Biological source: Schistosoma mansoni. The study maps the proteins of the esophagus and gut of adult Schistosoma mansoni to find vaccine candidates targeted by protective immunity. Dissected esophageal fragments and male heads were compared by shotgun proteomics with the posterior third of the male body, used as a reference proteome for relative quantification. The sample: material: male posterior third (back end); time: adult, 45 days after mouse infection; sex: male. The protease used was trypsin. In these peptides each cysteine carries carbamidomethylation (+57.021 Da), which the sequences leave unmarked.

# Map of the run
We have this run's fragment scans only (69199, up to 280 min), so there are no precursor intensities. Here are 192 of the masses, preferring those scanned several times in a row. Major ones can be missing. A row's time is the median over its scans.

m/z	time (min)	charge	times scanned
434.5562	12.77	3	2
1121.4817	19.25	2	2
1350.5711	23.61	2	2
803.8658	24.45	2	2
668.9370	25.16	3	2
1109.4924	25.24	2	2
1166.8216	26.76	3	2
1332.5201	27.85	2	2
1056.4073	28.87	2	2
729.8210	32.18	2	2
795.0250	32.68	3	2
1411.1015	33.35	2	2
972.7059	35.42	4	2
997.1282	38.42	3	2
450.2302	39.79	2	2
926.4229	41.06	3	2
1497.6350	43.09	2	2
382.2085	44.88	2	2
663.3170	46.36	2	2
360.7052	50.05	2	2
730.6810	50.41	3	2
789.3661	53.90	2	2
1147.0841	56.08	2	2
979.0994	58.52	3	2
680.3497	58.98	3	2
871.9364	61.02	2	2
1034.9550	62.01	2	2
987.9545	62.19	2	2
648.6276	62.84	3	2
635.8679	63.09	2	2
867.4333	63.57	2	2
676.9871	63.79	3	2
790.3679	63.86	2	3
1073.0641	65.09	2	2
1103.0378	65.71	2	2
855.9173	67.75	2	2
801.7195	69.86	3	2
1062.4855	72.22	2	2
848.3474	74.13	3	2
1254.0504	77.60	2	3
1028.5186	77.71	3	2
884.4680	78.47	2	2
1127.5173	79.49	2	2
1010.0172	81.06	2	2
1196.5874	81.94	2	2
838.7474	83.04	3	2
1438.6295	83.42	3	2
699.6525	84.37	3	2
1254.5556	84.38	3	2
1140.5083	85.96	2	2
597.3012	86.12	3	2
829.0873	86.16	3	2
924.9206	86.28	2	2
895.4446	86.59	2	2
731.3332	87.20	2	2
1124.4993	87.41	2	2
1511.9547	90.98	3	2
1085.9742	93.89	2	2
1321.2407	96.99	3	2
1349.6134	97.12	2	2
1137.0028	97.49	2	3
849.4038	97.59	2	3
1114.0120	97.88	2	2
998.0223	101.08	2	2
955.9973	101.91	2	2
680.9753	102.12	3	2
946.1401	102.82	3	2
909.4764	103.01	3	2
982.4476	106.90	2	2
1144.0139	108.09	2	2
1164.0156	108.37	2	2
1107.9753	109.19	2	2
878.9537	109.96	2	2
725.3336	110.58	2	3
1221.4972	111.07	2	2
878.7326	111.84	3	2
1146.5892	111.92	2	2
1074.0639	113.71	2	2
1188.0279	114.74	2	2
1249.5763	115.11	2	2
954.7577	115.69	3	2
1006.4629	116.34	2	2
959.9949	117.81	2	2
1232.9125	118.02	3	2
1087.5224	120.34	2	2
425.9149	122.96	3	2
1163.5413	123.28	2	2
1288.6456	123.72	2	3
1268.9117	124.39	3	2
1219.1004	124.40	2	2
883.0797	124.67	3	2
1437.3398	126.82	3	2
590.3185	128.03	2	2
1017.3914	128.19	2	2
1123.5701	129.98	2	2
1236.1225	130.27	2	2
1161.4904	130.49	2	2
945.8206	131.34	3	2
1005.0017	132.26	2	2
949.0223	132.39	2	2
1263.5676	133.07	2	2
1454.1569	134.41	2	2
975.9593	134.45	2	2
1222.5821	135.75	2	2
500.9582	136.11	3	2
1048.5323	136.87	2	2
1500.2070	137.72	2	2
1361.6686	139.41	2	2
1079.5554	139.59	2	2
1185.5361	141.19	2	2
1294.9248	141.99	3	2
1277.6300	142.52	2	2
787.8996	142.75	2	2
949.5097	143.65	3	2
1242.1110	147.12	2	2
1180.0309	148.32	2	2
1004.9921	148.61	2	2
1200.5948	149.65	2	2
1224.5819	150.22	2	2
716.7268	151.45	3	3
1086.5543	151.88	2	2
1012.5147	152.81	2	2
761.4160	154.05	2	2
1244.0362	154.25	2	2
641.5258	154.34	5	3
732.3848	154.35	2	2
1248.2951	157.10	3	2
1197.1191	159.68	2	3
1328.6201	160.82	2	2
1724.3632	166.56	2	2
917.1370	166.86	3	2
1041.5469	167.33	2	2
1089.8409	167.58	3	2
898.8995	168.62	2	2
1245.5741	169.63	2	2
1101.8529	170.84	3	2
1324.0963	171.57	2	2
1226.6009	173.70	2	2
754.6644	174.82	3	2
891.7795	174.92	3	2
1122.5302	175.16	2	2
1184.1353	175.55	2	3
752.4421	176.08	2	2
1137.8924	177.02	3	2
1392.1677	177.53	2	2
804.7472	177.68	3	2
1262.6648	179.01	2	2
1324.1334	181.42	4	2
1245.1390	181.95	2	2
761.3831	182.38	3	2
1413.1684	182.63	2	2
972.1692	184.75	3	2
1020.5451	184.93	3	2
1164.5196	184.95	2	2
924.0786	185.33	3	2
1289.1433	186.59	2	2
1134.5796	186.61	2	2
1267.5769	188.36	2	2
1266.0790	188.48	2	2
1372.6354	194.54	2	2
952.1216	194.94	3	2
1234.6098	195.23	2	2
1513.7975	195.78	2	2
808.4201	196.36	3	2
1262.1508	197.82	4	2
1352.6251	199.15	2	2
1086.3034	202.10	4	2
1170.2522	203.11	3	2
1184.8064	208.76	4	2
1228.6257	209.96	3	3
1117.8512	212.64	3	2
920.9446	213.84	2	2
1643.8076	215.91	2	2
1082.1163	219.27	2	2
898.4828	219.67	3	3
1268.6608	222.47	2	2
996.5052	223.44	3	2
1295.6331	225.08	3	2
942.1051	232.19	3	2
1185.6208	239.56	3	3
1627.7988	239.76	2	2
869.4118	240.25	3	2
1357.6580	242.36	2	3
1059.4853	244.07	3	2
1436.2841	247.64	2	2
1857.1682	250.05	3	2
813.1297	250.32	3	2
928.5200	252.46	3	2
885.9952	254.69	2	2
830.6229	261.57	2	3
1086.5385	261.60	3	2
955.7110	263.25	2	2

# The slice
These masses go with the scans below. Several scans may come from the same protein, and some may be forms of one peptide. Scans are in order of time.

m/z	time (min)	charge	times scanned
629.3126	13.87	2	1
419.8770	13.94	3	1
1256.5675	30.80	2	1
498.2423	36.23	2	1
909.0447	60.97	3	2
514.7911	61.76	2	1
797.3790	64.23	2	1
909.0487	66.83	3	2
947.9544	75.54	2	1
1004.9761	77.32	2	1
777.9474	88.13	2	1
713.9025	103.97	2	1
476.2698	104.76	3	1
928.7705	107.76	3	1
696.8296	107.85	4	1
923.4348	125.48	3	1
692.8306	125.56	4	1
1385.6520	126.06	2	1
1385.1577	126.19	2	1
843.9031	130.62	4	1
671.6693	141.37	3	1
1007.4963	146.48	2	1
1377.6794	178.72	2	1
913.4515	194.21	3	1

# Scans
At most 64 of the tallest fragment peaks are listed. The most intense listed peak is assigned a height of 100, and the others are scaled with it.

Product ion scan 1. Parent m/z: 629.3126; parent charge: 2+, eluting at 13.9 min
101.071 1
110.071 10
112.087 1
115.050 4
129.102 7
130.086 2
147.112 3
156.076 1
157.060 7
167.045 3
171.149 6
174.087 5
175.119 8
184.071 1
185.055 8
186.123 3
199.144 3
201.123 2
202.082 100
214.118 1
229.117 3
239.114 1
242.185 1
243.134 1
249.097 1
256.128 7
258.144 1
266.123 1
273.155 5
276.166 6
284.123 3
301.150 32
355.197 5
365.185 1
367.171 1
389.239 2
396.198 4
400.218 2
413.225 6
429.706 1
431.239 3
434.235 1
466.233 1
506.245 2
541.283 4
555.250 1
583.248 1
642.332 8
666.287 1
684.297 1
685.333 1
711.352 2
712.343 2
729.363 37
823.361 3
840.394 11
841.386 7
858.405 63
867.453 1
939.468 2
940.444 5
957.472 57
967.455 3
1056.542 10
Fragment ions: 202.082: b2 | 858.405: y7 | 957.472: y8 | 729.363: y6 | 301.150: b3 | 840.394: y7-H2O | 110.071: H immonium | 1056.542: y9 | 175.119: y1 | 642.332: y5 | 185.055: b2-NH3 | 841.386: y7-NH3 | 276.166: y2 | 171.149: VV-CO internal | 413.225: y3 | 174.087: a2 | 940.444: y8-NH3 | 273.155: a3 | 396.198: y3-NH3 | 541.283: y4 | 186.123: NV-CO internal | 199.144: VV internal | 284.123: b3-NH3 | 229.117: VE internal | 712.343: y6-NH3 | 400.218: b4 | 939.468: y8-H2O | 711.352: y6-H2O | 201.123: VE-CO internal | 184.071: b2-H2O | 214.118: NV internal | 365.185: y6++ | 101.071: Q immonium | 112.087: R-NH3 immonium | 266.123: QH internal | 239.114: HT internal | 429.706: y7++ | 367.171: TQH internal
Call: SNVVESTQHTR
Confidence: near certain, 99%
Competing matches: -
Protein: Putative heat shock protein (G4V8X9)

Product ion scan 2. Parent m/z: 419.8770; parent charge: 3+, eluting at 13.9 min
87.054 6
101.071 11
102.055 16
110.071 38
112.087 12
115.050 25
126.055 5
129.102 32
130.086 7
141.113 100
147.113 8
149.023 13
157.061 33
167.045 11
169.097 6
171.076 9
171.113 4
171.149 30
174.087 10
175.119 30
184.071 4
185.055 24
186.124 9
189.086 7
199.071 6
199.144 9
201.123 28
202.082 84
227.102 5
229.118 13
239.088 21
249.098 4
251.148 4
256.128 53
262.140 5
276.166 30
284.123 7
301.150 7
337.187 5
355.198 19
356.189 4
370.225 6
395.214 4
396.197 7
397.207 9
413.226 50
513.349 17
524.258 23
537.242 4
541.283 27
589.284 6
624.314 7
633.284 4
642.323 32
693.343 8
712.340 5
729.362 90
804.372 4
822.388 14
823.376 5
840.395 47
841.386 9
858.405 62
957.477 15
The same neutral mass as scan 1, in a different charge state and at about the same time. Shared peaks include that scan's b3, y1, y2, y3, y4, y6, y7 and y8.
Fragment ions: 729.362: y6 | 202.082: b2 | 858.405: y7 | 413.226: y3 | 840.395: y7-H2O | 110.071: H immonium | 171.149: VV-CO internal | 175.119: y1 | 276.166: y2 | 201.123: VE-CO internal | 541.283: y4 | 185.055: b2-NH3 | 524.258: y4-NH3 | 102.055: E immonium | 957.477: y8 | 229.118: VE internal | 112.087: R-NH3 immonium | 101.071: Q immonium | 174.087: a2 | 199.144: VV internal | 171.076: ST-H2O internal | 841.386: y7-NH3 | 624.314: y5-H2O | 301.150: b3 | 396.197: y3-NH3 | 284.123: b3-NH3 | 189.086: ST internal | 87.054: N immonium | 262.140: y4-H2O++ | 712.340: y6-NH3 | 395.214: y3-H2O | 184.071: b2-H2O
Call: SNVVESTQHTR
Confidence: near certain, 99%
Competing matches: -
Protein: Putative heat shock protein (G4V8X9)

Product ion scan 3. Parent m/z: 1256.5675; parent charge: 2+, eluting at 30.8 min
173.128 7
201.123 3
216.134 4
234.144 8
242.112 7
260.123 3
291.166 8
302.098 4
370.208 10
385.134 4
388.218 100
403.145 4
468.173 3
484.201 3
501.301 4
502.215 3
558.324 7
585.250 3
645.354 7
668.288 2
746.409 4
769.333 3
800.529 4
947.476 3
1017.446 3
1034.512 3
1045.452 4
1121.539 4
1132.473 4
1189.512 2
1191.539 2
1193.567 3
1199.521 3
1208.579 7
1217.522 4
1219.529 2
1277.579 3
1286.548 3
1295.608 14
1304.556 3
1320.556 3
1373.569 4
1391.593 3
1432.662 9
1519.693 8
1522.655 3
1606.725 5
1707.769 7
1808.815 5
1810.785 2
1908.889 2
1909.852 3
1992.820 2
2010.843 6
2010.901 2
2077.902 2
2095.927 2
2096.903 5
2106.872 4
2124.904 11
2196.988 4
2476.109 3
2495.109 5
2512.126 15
Fragment ions: 388.218: y4 | 2512.126: p | 1295.608: y14 | 2124.904: b22 | 370.208: y4-H2O | 1432.662: y15 | 1519.693: y16 | 291.166: y3 | 234.144: y2 | 242.112: PGS internal | 558.324: y6 | 1707.769: y18 | 173.128: a2 | 645.354: y7 | 1208.579: y13 | 1808.815: y19 | 1606.725: y17 | 2096.903: a22 | 1217.522: b12 | 2196.988: y23 | 216.134: y2-H2O | 501.301: y5 | 1121.539: y12 | 403.145: DGET internal | 302.098: DGE internal | 1373.569: b14-H2O | 746.409: y8 | 585.250: b6-H2O | 1199.521: b12-H2O | 1909.852: y20 | 1277.579: y14-H2O | 1304.556: b13 | 502.215: b5 | 1286.548: b13-H2O | 947.476: y10 | 1391.593: b14 | 484.201: b5-H2O | 201.123: b2 | 1034.512: y11 | 2010.901: y21 | 1191.539: y13-NH3
Call: TVDGETTTTSSHSSSSSNTSGLPGSK
Confidence: near certain, 99%
Competing matches: -
Protein: Putative heat shock protein (G4V8X9)

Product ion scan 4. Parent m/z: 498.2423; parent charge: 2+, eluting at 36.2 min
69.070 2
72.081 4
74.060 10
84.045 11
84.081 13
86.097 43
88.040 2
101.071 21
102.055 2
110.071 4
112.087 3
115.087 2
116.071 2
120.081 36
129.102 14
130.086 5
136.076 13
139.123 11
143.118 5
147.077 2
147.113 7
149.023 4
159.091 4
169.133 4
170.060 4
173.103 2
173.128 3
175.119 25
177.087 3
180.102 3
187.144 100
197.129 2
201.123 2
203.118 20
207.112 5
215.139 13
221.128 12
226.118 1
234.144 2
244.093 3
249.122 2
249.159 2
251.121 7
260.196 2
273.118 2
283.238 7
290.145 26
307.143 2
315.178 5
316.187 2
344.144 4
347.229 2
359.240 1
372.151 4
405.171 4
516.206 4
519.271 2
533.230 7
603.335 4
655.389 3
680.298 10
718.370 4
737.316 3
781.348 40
Fragment ions: 187.144: a2 | 86.097: L/I immonium | 781.348: y6 | 120.081: F immonium | 290.145: y2 | 175.119: y1 | 101.071: Q immonium | 215.139: b2 | 221.128: TF-CO internal | 84.045: Q-NH3 immonium | 680.298: y5 | 74.060: a1 | 533.230: y4 | 405.171: y3 | 516.206: y4-NH3 | 244.093: QD internal | 112.087: R-NH3 immonium | 273.118: y2-NH3 | 197.129: b2-H2O | 249.122: TF internal | 316.187: b3 | 88.040: D immonium
Call: TITFQDDR
Confidence: near certain, 99%
Competing matches: -
Protein: Putative heat shock protein (G4V8X9)

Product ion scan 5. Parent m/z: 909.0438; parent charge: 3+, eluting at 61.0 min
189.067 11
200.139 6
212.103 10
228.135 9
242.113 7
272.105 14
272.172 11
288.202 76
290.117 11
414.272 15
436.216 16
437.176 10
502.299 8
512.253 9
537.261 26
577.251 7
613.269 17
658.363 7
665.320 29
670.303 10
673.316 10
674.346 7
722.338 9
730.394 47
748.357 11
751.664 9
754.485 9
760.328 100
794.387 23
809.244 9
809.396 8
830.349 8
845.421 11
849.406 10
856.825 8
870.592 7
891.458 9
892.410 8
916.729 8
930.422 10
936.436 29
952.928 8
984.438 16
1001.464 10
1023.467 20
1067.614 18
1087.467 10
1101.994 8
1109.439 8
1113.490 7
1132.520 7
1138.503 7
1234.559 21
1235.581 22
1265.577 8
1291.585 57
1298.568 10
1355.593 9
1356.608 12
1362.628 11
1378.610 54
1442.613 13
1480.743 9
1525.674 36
Fragment ions: 1291.585: y13-CH4SO | 936.436: y9-CH4SO | 665.320: y6 | 537.261: y5 | 1234.559: y12-CH4SO | 1023.467: y10-CH4SO | 436.216: y4 | 984.438: y19++ | 272.105: b3-H2O | 1442.613: y14 | 1356.608: y13 isotope | 748.357: y7-CH4SO | 189.067: b2 | 290.117: b3 | 1087.467: y10 | 849.406: y8-CH4SO | 1298.568: y12 | 1355.593: y13
Call: MGTM[+15.9949]SSFGPSHFSGPNSSTM[+15.9949]QTSSSR
Confidence: very likely, 90%
Competing matches: -
Protein: Putative heat shock protein (G4V8X9)

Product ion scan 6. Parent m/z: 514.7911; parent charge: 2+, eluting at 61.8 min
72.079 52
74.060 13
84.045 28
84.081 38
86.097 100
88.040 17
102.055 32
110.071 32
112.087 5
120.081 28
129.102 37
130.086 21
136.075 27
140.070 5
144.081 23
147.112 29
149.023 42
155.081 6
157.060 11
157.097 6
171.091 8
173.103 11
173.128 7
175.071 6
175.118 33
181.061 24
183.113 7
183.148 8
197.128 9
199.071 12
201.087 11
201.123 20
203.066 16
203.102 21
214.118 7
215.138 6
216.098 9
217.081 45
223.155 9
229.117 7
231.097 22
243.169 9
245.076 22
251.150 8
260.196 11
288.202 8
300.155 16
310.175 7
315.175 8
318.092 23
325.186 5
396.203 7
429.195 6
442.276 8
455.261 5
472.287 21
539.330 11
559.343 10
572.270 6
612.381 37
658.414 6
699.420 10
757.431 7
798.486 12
Fragment ions: 86.097: L/I immonium | 72.079: V immonium | 175.118: y1 | 102.055: E immonium | 84.045: E-H2O immonium | 231.097: b2 | 472.287: y4 | 203.102: a2 | 74.060: a1 | 798.486: y7 | 699.420: y6 | 325.186: NIP internal | 112.087: R-NH3 immonium | 455.261: y4-NH3
Call: TEVNIPISR
Confidence: near certain, 99%
Competing matches: -
Protein: Putative heat shock protein (G4V8X9)

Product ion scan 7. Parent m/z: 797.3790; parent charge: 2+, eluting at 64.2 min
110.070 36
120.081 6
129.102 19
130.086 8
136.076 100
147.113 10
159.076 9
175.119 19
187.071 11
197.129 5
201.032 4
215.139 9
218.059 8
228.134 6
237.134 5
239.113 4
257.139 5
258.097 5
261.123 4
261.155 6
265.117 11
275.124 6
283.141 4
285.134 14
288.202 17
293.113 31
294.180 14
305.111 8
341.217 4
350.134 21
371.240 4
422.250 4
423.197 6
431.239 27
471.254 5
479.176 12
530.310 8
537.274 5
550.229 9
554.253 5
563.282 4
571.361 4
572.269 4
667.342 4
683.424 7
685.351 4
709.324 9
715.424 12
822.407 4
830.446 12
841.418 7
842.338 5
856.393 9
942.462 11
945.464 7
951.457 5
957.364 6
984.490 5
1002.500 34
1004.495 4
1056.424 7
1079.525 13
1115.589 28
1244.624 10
Fragment ions: 136.076: Y immonium | 110.070: H immonium | 1002.500: y9 | 293.113: YE internal | 1115.589: y10 | 431.239: y3 | 350.134: b3 | 129.102: y1-H2O | 294.180: y2 | 285.134: HF internal | 715.424: y6 | 830.446: y7 | 479.176: b4 | 187.071: b2 | 265.117: YE-CO internal | 147.113: y1 | 1244.624: y11 | 159.076: a2 | 530.310: y4 | 130.086: y1-NH3 | 120.081: F immonium | 984.490: y9-H2O | 257.139: HF-CO internal | 237.134: VH internal | 422.250: GKVH internal
Call: DAYELGDDGKVHFK
Confidence: near certain, 99%
Competing matches: -
Protein: Putative heat shock protein (G4V8X9)
Probable second peptide in the scan: GCYGVVDYECEGGK, 2+, precursor 796.82. Ions: 218.059: b2 | 261.155: y3 | 550.229: y5 | 842.338: y7 | 957.364: y8 | 1056.424: y9

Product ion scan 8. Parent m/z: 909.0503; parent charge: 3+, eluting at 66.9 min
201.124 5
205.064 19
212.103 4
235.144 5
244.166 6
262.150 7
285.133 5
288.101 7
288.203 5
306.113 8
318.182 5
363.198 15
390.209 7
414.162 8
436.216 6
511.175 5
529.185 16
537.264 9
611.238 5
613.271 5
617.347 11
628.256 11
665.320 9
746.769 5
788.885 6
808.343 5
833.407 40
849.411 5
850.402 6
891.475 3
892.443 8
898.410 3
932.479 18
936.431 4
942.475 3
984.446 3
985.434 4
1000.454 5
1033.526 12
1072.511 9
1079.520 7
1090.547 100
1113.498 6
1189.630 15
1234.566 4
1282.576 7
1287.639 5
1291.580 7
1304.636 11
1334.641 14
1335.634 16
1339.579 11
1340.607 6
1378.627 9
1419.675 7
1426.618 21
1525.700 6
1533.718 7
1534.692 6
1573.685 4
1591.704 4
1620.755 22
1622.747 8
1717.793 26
Same precursor as scan 5, but 6 min later. A modification may sit on another residue here, which would move the fragments between the two sites. Recurring here: that scan's y4, y5 and y6.
Fragment ions: 1426.618: y14 | 205.064: b2 | 1339.579: y13 | 665.320: y6 | 537.264: y5 | 306.113: b3 | 288.101: b3-H2O | 1282.576: y12 | 262.150: y2 | 436.216: y4 | 1573.685: y15 | 984.446: y9
Call: M[+15.9949]GTM[+15.9949]SSFGPSHFSGPNSSTMQTSSSR
Confidence: very likely, 90%
Competing matches: -
Protein: Putative heat shock protein (G4V8X9)

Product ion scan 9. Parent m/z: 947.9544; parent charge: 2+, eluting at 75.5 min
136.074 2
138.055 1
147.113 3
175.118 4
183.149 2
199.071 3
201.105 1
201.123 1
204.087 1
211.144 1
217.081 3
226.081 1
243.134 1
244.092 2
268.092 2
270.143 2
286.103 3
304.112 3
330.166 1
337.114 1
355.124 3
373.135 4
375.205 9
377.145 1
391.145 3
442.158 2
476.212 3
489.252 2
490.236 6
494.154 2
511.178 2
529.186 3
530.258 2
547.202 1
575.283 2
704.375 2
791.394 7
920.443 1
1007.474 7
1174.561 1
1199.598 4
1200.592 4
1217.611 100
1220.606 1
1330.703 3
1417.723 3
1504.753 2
Fragment ions: 1217.611: y12 | 1007.474: y10 | 791.394: y8 | 490.236: y5 | 1200.592: y12-NH3 | 175.118: y1 | 373.135: b4-H2O | 1199.598: y12-H2O | 217.081: SE internal | 199.071: SE-H2O internal | 391.145: b4 | 304.112: SSE internal | 1330.703: y13 | 286.103: SSE-H2O internal | 1417.723: y14 | 244.092: b3-H2O | 704.375: y7 | 1504.753: y15 | 183.149: IP-CO internal | 201.123: SI internal | 211.144: IP internal | 330.166: LSE internal | 920.443: y9 | 547.202: b6-H2O
Call: SSSESSIPLSESTIGGSNR
Confidence: near certain, 99%
Competing matches: -
Protein: Putative heat shock protein (G4V8X9)

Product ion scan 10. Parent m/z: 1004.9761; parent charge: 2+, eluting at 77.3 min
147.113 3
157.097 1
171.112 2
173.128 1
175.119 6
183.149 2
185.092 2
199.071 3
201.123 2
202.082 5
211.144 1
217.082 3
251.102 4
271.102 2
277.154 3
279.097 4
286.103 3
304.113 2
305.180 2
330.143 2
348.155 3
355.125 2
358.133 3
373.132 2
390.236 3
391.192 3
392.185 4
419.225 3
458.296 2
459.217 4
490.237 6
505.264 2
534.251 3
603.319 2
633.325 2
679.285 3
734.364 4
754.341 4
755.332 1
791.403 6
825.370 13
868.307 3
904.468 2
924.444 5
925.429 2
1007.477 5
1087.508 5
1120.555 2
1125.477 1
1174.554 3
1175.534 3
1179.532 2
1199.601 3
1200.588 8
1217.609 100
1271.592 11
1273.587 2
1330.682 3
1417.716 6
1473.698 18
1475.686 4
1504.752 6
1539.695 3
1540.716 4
Compared with scan 9, this peptide measures about 114.04 Da heavier. Shared peaks include scan 9's y1, y5, y8, y10, y12, y13, y14 and y15.
Fragment ions: 1217.609: y12 | 1200.588: y12-NH3 | 1504.752: y15 | 791.403: y8 | 490.237: y5 | 175.119: y1 | 1417.716: y14 | 1007.477: y10 | 202.082: b2 | 1199.601: y12-H2O | 217.082: SE internal | 1330.682: y13 | 199.071: SE-H2O internal | 358.133: b4-H2O | 286.103: SSE-H2O internal | 201.123: SI internal | 603.319: y6 | 304.113: SSE internal | 271.102: b3-H2O | 183.149: IP-CO internal | 171.112: IG internal | 1120.555: y11 | 173.128: SI-CO internal | 211.144: IP internal
Call: NSSSESSIPLSESTIGGSNR
Confidence: near certain, 99%
Competing matches: -
Protein: Putative heat shock protein (G4V8X9)

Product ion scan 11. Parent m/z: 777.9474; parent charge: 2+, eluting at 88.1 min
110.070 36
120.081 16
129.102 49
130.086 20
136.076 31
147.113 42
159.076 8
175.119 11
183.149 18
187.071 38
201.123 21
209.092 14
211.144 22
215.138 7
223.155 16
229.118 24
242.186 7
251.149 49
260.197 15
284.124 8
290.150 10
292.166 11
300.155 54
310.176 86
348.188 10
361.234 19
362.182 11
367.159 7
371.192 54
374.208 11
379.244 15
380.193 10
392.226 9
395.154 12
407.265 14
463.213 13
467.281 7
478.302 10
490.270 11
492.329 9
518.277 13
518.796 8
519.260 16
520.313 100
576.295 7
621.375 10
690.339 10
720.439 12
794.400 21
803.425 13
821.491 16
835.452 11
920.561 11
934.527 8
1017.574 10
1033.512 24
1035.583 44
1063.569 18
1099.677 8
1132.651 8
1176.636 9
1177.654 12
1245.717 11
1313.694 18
Fragment ions: 520.313: y4 | 310.176: y2 | 251.149: LH internal | 129.102: y1-H2O | 1035.583: b9 | 147.113: y1 | 110.070: H immonium | 136.076: Y immonium | 229.118: EV internal | 211.144: PI internal | 201.123: VT internal | 130.086: y1-NH3 | 361.234: b3-H2O | 1063.569: y9 | 183.149: PI-CO internal | 1313.694: y11 | 223.155: LH-CO internal | 821.491: b7 | 379.244: b3 | 720.439: b6 | 292.166: y2-H2O | 835.452: y7 | 362.182: HLE-H2O internal | 1245.717: b11 | 374.208: PIY internal | 920.561: b8 | 380.193: HLE internal | 621.375: b5 | 1017.574: b9-H2O | 492.329: b4 | 1176.636: y10 | 934.527: y8 | 1132.651: b10 | 242.186: b2
Call: KLHLEVTVDPIYK
Confidence: near certain, 99%
Competing matches: -
Protein: Putative heat shock protein (G4V8X9)

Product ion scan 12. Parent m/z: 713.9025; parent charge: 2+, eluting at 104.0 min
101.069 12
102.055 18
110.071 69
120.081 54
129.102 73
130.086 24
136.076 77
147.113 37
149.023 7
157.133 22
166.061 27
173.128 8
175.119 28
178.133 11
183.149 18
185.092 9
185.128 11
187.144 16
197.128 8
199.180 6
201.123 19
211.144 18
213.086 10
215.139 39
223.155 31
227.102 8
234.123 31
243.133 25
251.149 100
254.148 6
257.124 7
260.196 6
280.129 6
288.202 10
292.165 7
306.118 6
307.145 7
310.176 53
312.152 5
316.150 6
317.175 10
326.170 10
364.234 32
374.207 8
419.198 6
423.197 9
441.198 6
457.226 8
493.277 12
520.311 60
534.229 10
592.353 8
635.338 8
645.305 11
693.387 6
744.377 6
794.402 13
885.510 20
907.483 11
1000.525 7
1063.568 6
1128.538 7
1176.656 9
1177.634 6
Compared with scan 11, the neutral mass is about 128.09 Da lighter. Recurring here: that scan's y1, y2, y4, y9 and y10. Shifted by that mass: that scan's b3 to 251.149 (b2 here), b4 to 364.234 (b3 here), b5 to 493.277 (b4 here), b6 to 592.353 (b5 here), b7 to 693.387 (b6 here).
Fragment ions: 251.149: b2 | 136.076: Y immonium | 129.102: y1-H2O | 110.071: H immonium | 520.311: y4 | 310.176: y2 | 215.139: LE-CO internal | 147.113: y1 | 364.234: b3 | 223.155: a2 | 243.133: LE internal | 130.086: y1-NH3 | 201.123: VT internal | 211.144: PI internal | 183.149: PI-CO internal | 102.055: E immonium | 493.277: b4 | 907.483: b8 | 213.086: DP internal | 326.170: DPI internal | 185.092: DP-CO internal | 1176.656: y10 | 635.338: y5 | 173.128: VT-CO internal | 374.207: PIY internal | 592.353: b5 | 292.165: y2-H2O | 1063.568: y9 | 316.150: TVD internal | 693.387: b6
Call: LHLEVTVDPIYK
Confidence: near certain, 99%
Competing matches: -
Protein: Putative heat shock protein (G4V8X9)

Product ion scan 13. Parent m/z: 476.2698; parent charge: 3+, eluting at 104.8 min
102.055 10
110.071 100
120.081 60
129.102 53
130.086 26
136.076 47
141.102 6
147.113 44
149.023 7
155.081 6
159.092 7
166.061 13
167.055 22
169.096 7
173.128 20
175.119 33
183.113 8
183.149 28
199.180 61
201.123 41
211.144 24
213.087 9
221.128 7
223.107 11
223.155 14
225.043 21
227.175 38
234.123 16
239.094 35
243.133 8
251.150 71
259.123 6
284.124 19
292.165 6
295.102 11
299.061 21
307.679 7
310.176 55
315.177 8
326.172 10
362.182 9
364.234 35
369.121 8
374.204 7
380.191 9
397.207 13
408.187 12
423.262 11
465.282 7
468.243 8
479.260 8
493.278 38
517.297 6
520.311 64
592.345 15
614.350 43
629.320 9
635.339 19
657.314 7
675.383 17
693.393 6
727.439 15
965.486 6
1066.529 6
Same neutral mass as scan 12, at another charge. The peaks in common include scan 12's b3, b4, b5, b6, y1, y2, y4 and y5.
Fragment ions: 110.071: H immonium | 251.150: b2 | 520.311: y4 | 310.176: y2 | 129.102: y1-H2O | 136.076: Y immonium | 147.113: y1 | 201.123: VT internal | 493.278: b4 | 364.234: b3 | 183.149: PI-CO internal | 130.086: y1-NH3 | 211.144: PI internal | 173.128: VT-CO internal | 635.339: y5 | 675.383: b6-H2O | 592.345: b5 | 223.155: a2 | 423.262: y3 | 326.172: DPI internal | 102.055: E immonium | 213.087: DP internal | 362.182: HLE-H2O internal | 380.191: HLE internal | 243.133: LE internal | 479.260: HLEV internal | 183.113: VT-H2O internal | 465.282: a4 | 374.204: PIY internal | 693.393: b6 | 292.165: y2-H2O
Call: LHLEVTVDPIYK
Confidence: near certain, 99%
Competing matches: -
Protein: Putative heat shock protein (G4V8X9)

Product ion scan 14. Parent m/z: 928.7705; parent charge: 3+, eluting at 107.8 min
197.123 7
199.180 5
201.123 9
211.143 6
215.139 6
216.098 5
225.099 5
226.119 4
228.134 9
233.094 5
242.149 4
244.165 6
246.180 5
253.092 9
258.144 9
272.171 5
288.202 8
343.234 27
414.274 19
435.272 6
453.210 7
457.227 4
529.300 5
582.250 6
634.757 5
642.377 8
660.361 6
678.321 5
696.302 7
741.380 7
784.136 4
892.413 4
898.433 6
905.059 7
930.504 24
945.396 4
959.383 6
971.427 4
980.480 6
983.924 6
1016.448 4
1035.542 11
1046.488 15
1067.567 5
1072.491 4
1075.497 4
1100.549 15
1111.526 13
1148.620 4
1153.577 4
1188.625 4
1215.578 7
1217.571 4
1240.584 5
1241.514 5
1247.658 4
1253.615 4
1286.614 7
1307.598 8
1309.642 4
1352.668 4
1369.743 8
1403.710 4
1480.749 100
Fragment ions: 343.234: y3 | 414.274: y4 | 201.123: b2 | 642.377: y6 | 1369.743: y13 | 696.302: b6 | 453.210: b4 | 898.433: y16-H2O++ | 582.250: b5 | 634.757: b10++ | 529.300: y5 | 246.180: y2 | 971.427: b8
Call: SIDHENFQCHM[+15.9949]TEDGVLILDAPVK
Confidence: near certain, 99%
Competing matches: -
Protein: Putative heat shock protein (G4V8X9)

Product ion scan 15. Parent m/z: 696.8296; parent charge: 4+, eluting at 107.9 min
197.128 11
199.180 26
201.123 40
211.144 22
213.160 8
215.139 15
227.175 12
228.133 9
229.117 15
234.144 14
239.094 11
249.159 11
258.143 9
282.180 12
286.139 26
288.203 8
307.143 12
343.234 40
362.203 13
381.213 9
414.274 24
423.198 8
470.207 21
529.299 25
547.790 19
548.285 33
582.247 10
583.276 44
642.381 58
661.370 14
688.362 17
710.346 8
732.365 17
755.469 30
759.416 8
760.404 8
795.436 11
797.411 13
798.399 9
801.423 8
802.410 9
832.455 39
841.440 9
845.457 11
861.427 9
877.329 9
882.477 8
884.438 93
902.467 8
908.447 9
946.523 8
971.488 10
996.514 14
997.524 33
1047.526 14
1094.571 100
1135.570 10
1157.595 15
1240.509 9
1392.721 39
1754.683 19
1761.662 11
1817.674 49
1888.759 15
The same neutral mass as scan 14, in a different charge state and at about the same time. The peaks in common include scan 14's b2, b5, y3, y4, y5 and y6.
Fragment ions: 642.381: y6 | 1817.674: b15 | 201.123: b2 | 343.234: y3 | 755.469: y7 | 529.299: y5 | 414.274: y4 | 971.488: y17++ | 582.247: b5
Call: SIDHENFQCHM[+15.9949]TEDGVLILDAPVK
Confidence: very likely, 90%
Competing matches: -
Protein: Putative heat shock protein (G4V8X9)

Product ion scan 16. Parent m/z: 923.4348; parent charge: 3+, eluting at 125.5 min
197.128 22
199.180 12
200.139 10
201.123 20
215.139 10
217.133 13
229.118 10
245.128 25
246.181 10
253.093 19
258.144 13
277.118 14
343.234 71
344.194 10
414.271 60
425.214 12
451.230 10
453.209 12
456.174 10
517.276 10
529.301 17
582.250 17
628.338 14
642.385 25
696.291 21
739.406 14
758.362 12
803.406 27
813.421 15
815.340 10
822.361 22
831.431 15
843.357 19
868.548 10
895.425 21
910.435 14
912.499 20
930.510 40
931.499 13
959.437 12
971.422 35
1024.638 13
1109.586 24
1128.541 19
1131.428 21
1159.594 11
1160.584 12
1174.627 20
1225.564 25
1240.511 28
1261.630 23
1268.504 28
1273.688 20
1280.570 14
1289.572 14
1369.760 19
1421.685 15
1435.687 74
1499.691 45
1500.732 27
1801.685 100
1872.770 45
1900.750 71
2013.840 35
Compared with scan 15, this peptide measures about 16.01 Da lighter. Recurring here: scan 15's b2, b5, y3, y4, y5 and y6. Moved by the same mass: that scan's b15 to 1801.685.
Fragment ions: 1801.685: b15 | 343.234: y3 | 1900.750: b16 | 414.271: y4 | 1872.770: a16 | 2013.840: b17 | 971.422: b8 | 1240.511: a10 | 1268.504: b10 | 642.385: y6 | 197.128: PV internal | 696.291: b6 | 201.123: b2 | 1369.760: y13 | 253.093: DH internal | 843.357: b7 | 582.250: b5 | 529.301: y5 | 1024.638: y10 | 425.214: a4 | 453.209: b4 | 229.118: ID internal | 868.548: y8 | 246.181: y2
Call: SIDHENFQCHMTEDGVLILDAPVK
Confidence: near certain, 99%
Competing matches: -
Protein: Putative heat shock protein (G4V8X9)

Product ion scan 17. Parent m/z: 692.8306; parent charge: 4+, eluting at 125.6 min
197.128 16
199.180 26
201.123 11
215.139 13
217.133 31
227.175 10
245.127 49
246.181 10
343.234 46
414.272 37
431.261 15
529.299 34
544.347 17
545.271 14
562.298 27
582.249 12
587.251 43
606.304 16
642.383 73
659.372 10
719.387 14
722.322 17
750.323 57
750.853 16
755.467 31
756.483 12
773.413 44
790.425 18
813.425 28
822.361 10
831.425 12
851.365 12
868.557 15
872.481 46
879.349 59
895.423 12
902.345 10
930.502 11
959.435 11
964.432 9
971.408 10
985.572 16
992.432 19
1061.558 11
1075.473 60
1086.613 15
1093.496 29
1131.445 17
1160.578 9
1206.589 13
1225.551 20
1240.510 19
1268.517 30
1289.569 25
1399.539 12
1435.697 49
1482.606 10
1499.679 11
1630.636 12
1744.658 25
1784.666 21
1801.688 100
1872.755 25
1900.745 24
Same neutral mass as scan 16, in a different charge state and at about the same time. Shared peaks include that scan's b15, b16, y2, y3, y4, y5, y6 and y8.
Fragment ions: 1801.688: b15 | 642.383: y6 | 343.234: y3 | 414.272: y4 | 529.299: y5 | 755.467: y7 | 1268.517: b10 | 1744.658: b14 | 1872.755: a16 | 1900.745: b16 | 1784.666: b15-NH3 | 1240.510: a10 | 1131.445: b9 | 868.557: y8 | 1399.539: b11 | 582.249: b5 | 201.123: b2 | 246.181: y2 | 971.408: b8 | 1482.606: b12-H2O
Call: SIDHENFQCHMTEDGVLILDAPVK
Confidence: near certain, 99%
Competing matches: -
Protein: Putative heat shock protein (G4V8X9)

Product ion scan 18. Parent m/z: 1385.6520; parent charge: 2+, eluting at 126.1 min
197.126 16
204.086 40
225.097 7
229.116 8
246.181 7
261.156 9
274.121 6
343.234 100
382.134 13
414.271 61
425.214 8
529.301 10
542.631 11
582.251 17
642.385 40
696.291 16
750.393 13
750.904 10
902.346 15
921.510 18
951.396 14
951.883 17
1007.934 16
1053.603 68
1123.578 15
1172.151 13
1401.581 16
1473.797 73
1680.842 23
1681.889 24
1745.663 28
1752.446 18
Fragment ions: 343.234: y3 | 414.271: y4 | 642.385: y6 | 1745.663: b14 | 582.251: b5 | 696.291: b6 | 1007.934: b17++ | 382.134: DHE internal | 529.301: y5 | 750.904: y14++ | 229.116: ID internal | 246.181: y2
Call: SIDHENFQ[+0.9840]CHMTEDGVLILDAPVK via the M+1 peak
Confidence: toss-up, 55%
Competing matches: SIDHENFQCHMTEDGVLILDAPVK via the M+2 peak, long shot, 20%; SIDHEN[+0.9840]FQCHMTEDGVLILDAPVK via the M+1 peak, long shot, 15%
The 1 Da shift has two readings: isotope or deamidation.
Protein: Putative heat shock protein (G4V8X9)

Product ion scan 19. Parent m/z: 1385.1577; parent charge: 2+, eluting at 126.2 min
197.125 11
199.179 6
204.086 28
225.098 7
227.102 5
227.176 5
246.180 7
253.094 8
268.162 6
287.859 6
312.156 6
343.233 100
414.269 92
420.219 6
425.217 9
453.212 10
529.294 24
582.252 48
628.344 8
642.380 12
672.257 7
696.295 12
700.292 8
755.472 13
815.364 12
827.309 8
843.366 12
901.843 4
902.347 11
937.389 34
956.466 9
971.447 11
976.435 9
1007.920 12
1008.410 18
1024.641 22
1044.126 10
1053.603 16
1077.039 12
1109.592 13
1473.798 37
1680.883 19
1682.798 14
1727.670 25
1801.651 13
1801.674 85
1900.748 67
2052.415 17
Fragment ions: 343.233: y3 | 414.269: y4 | 1801.674: b15 | 1900.748: b16 | 582.252: b5 | 1727.670: b14-NH3 | 529.294: y5 | 1024.641: y10 | 755.472: y7 | 815.364: a7 | 843.366: b7 | 696.295: b6 | 642.380: y6 | 453.212: b4 | 253.094: DH internal | 225.098: DH-CO internal | 246.180: y2 | 199.179: LI-CO internal | 227.176: LI internal
Call: SIDHENFQCHMTEDGVLILDAPVK via the M+1 peak
Confidence: near certain, 98%
Competing matches: -
Protein: Putative heat shock protein (G4V8X9)

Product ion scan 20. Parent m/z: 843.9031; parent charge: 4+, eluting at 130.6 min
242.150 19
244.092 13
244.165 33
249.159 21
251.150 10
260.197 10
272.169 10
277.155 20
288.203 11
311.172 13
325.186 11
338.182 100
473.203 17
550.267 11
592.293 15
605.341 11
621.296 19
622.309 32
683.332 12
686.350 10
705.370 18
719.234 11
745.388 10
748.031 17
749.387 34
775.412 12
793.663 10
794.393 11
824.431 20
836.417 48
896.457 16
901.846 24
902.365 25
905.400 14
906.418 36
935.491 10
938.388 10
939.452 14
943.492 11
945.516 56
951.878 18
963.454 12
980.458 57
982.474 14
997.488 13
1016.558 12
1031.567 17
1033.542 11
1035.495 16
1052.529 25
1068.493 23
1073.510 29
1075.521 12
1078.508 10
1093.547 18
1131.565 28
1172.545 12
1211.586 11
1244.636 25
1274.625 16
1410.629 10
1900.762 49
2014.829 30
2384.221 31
Fragment ions: 338.182: y2 | 945.516: y8 | 1900.762: b16 | 749.387: y6 | 1131.565: y10 | 621.296: y5 | 1016.558: y9 | 550.267: y4
Call: SIDHENFQCHMTEDGVLILDAPVKAPDYR via the M+2 peak
Confidence: likely, 70%
Competing matches: SIDHEN[+0.9840]FQCHMTEDGVLILDAPVKAPDYR via the M+1 peak, long shot, 15%; another sequence or form, long shot, 15%
The 1 Da shift has two readings: isotope or deamidation.
Protein: Putative heat shock protein (G4V8X9)

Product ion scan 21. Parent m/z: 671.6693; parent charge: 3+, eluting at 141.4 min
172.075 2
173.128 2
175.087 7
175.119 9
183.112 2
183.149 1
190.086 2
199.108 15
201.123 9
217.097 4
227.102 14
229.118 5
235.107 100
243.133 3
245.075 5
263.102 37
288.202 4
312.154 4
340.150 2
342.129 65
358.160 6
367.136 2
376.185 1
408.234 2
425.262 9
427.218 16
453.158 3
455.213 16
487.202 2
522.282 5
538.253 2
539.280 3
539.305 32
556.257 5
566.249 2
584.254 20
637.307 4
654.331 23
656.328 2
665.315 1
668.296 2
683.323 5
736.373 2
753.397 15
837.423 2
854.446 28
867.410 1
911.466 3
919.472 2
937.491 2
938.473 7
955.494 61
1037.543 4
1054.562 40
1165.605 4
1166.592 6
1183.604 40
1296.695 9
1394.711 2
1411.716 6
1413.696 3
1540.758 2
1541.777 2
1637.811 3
Fragment ions: 235.107: a2 | 342.129: PED internal | 955.494: y8 | 1183.604: y10 | 1054.562: y9 | 263.102: b2 | 539.305: y4 | 854.446: y7 | 654.331: y5 | 584.254: PEDIE internal | 455.213: LPED internal | 753.397: y6 | 199.108: PE-CO internal | 227.102: PE internal | 1296.695: y11 | 201.123: VT internal | 425.262: y3 | 175.119: y1 | 938.473: y8-NH3 | 358.160: EDI internal | 1411.716: y12 | 245.075: ED internal | 229.118: DI internal | 522.282: y4-NH3 | 683.323: PEDIEV internal | 1165.605: y10-H2O | 288.202: y2 | 637.307: y5-NH3 | 1037.543: y9-NH3 | 243.133: IE internal | 1637.811: y14 | 1540.758: y13 | 837.423: y7-NH3 | 736.373: y6-NH3 | 367.136: DNH internal | 340.150: EDI-H2O internal | 173.128: VT-CO internal | 408.234: y3-NH3 | 937.491: y8-H2O | 487.202: EDIE internal | 183.112: VT-H2O internal | 376.185: b3
Call: DFLPEDIEVTTVDNHLR
Confidence: near certain, 99%
Competing matches: -
Protein: Putative heat shock protein (G4V8X9)

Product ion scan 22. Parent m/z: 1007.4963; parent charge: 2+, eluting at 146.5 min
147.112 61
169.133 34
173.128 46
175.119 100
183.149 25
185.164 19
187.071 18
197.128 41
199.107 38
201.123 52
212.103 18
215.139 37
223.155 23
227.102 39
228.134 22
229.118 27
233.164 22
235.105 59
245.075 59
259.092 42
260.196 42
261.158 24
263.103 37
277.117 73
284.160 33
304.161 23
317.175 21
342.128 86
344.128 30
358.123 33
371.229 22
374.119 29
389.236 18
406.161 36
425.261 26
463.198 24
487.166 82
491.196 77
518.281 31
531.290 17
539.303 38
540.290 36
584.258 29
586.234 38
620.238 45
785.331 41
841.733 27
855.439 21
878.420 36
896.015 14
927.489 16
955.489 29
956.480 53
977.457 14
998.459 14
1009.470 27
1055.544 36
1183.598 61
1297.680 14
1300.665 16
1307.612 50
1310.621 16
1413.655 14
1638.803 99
Compared with scan 21, the neutral mass is about 0.99 Da heavier. Shared peaks include scan 21's b2, y1 and y3. Shifted by that mass: that scan's y4 to 540.290, y7 to 855.439, y8 to 956.480, y9 to 1055.544, y11 to 1297.680.
Fragment ions: 175.119: y1 | 1638.803: y14 | 342.128: PED internal | 235.105: a2 | 956.480: y8 | 263.103: b2 | 1055.544: y9 | 540.290: y4 | 584.258: PEDIE internal | 425.261: y3 | 855.439: y7 | 1297.680: y11
Call: DFLPEDIEVTTVDN[+0.9840]HLR
Confidence: very likely, 95%
Competing matches: -
Protein: Putative heat shock protein (G4V8X9)

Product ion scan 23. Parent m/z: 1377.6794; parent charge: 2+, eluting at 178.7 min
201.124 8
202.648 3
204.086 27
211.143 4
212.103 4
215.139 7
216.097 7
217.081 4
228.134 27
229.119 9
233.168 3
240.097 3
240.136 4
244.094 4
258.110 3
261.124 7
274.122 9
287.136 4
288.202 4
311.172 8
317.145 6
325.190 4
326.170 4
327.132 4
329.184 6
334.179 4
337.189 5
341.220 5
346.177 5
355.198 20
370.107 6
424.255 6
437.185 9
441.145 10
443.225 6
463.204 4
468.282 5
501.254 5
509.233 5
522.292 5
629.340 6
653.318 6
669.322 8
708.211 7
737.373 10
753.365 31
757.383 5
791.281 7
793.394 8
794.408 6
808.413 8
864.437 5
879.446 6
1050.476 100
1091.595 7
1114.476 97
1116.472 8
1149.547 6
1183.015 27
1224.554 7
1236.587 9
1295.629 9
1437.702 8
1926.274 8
Fragment ions: 1050.476: y9-CH4SO | 1114.476: y9 | 228.134: b2 | 355.198: PGSL internal | 737.373: b7-NH3 | 311.172: NLT-H2O internal | 793.394: y7-CH4SO | 669.322: y5 | 708.211: PCGMM[+15.9949]D internal | 1149.547: y10-CH4SO | 794.408: b8-NH3 | 317.145: TNT internal | 329.184: NLT internal | 424.255: b4-H2O | 443.225: NLTN internal | 522.292: y4 | 468.282: PGSLI internal | 341.220: b3
Call: INLTNTPGSLITQTSVPCGMM[+15.9949]DFLK
Confidence: toss-up, 55%
Competing matches: another sequence or form, toss-up, 45%
Protein: Putative heat shock protein (G4V8X9), if the peptide is right

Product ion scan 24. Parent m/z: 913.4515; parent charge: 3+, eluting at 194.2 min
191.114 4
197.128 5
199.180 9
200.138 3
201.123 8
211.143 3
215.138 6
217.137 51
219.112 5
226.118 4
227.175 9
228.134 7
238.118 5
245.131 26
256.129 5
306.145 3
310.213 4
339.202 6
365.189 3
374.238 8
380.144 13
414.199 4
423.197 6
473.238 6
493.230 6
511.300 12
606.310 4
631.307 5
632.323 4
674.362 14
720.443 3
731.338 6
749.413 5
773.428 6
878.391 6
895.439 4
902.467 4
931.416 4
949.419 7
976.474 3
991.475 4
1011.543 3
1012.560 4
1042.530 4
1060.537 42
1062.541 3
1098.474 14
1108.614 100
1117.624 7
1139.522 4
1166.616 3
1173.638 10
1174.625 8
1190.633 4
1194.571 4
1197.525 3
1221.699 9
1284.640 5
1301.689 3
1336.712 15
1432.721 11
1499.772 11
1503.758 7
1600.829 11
Fragment ions: 1336.712: b13-NH3 | 1098.474: y9 | 228.134: b2 | 200.138: a2 | 1197.525: y10 | 1011.543: b10
Call: INLTNTPGSLITQTSVPCGMMDFLK
Confidence: toss-up, 60%
Competing matches: another sequence or form, toss-up, 40%
Protein: Putative heat shock protein (G4V8X9), if the peptide is right

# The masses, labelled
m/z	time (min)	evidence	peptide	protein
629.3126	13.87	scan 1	SNVVESTQHTR	Putative heat shock protein (G4V8X9)
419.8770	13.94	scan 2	SNVVESTQHTR	Putative heat shock protein (G4V8X9)
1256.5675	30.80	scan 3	TVDGETTTTSSHSSSSSNTSGLPGSK	Putative heat shock protein (G4V8X9)
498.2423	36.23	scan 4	TITFQDDR	Putative heat shock protein (G4V8X9)
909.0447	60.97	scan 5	MGTM[+15.9949]SSFGPSHFSGPNSSTM[+15.9949]QTSSSR	Putative heat shock protein (G4V8X9)
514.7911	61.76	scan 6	TEVNIPISR	Putative heat shock protein (G4V8X9)
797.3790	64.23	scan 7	DAYELGDDGKVHFK	Putative heat shock protein (G4V8X9)
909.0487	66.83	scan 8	M[+15.9949]GTM[+15.9949]SSFGPSHFSGPNSSTMQTSSSR	Putative heat shock protein (G4V8X9)
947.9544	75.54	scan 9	SSSESSIPLSESTIGGSNR	Putative heat shock protein (G4V8X9)
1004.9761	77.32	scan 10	NSSSESSIPLSESTIGGSNR	Putative heat shock protein (G4V8X9)
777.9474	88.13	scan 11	KLHLEVTVDPIYK	Putative heat shock protein (G4V8X9)
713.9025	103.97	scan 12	LHLEVTVDPIYK	Putative heat shock protein (G4V8X9)
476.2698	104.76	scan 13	LHLEVTVDPIYK	Putative heat shock protein (G4V8X9)
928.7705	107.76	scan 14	SIDHENFQCHM[+15.9949]TEDGVLILDAPVK	Putative heat shock protein (G4V8X9)
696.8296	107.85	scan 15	SIDHENFQCHM[+15.9949]TEDGVLILDAPVK	Putative heat shock protein (G4V8X9)
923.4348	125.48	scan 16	SIDHENFQCHMTEDGVLILDAPVK	Putative heat shock protein (G4V8X9)
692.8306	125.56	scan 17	SIDHENFQCHMTEDGVLILDAPVK	Putative heat shock protein (G4V8X9)
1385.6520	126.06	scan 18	SIDHENFQ[+0.9840]CHMTEDGVLILDAPVK via the M+1 peak (uncertain)	Putative heat shock protein (G4V8X9)
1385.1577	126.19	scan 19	SIDHENFQCHMTEDGVLILDAPVK via the M+1 peak	Putative heat shock protein (G4V8X9)
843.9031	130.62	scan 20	SIDHENFQCHMTEDGVLILDAPVKAPDYR via the M+2 peak (uncertain)	Putative heat shock protein (G4V8X9)
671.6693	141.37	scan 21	DFLPEDIEVTTVDNHLR	Putative heat shock protein (G4V8X9)
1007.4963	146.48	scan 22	DFLPEDIEVTTVDN[+0.9840]HLR	Putative heat shock protein (G4V8X9)
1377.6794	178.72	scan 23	INLTNTPGSLITQTSVPCGMM[+15.9949]DFLK (uncertain)	Putative heat shock protein (G4V8X9), if the peptide is right
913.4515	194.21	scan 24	INLTNTPGSLITQTSVPCGMMDFLK (uncertain)	Putative heat shock protein (G4V8X9), if the peptide is right

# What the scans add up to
- Scans 1, 2, 3, 4, 5, 6, 7, 8, 9, 10, 11, 12, 13, 14, 15, 16, 17, 18, 19, 20, 21 and 22: 13 peptides of Putative heat shock protein (G4V8X9). These scans cover residues 6-14, 45-64, 139-164, 184-220, 246-259, 266-282, 309-345 and 389-401 of its 467 residues. Scans 23 and 24 may belong here too.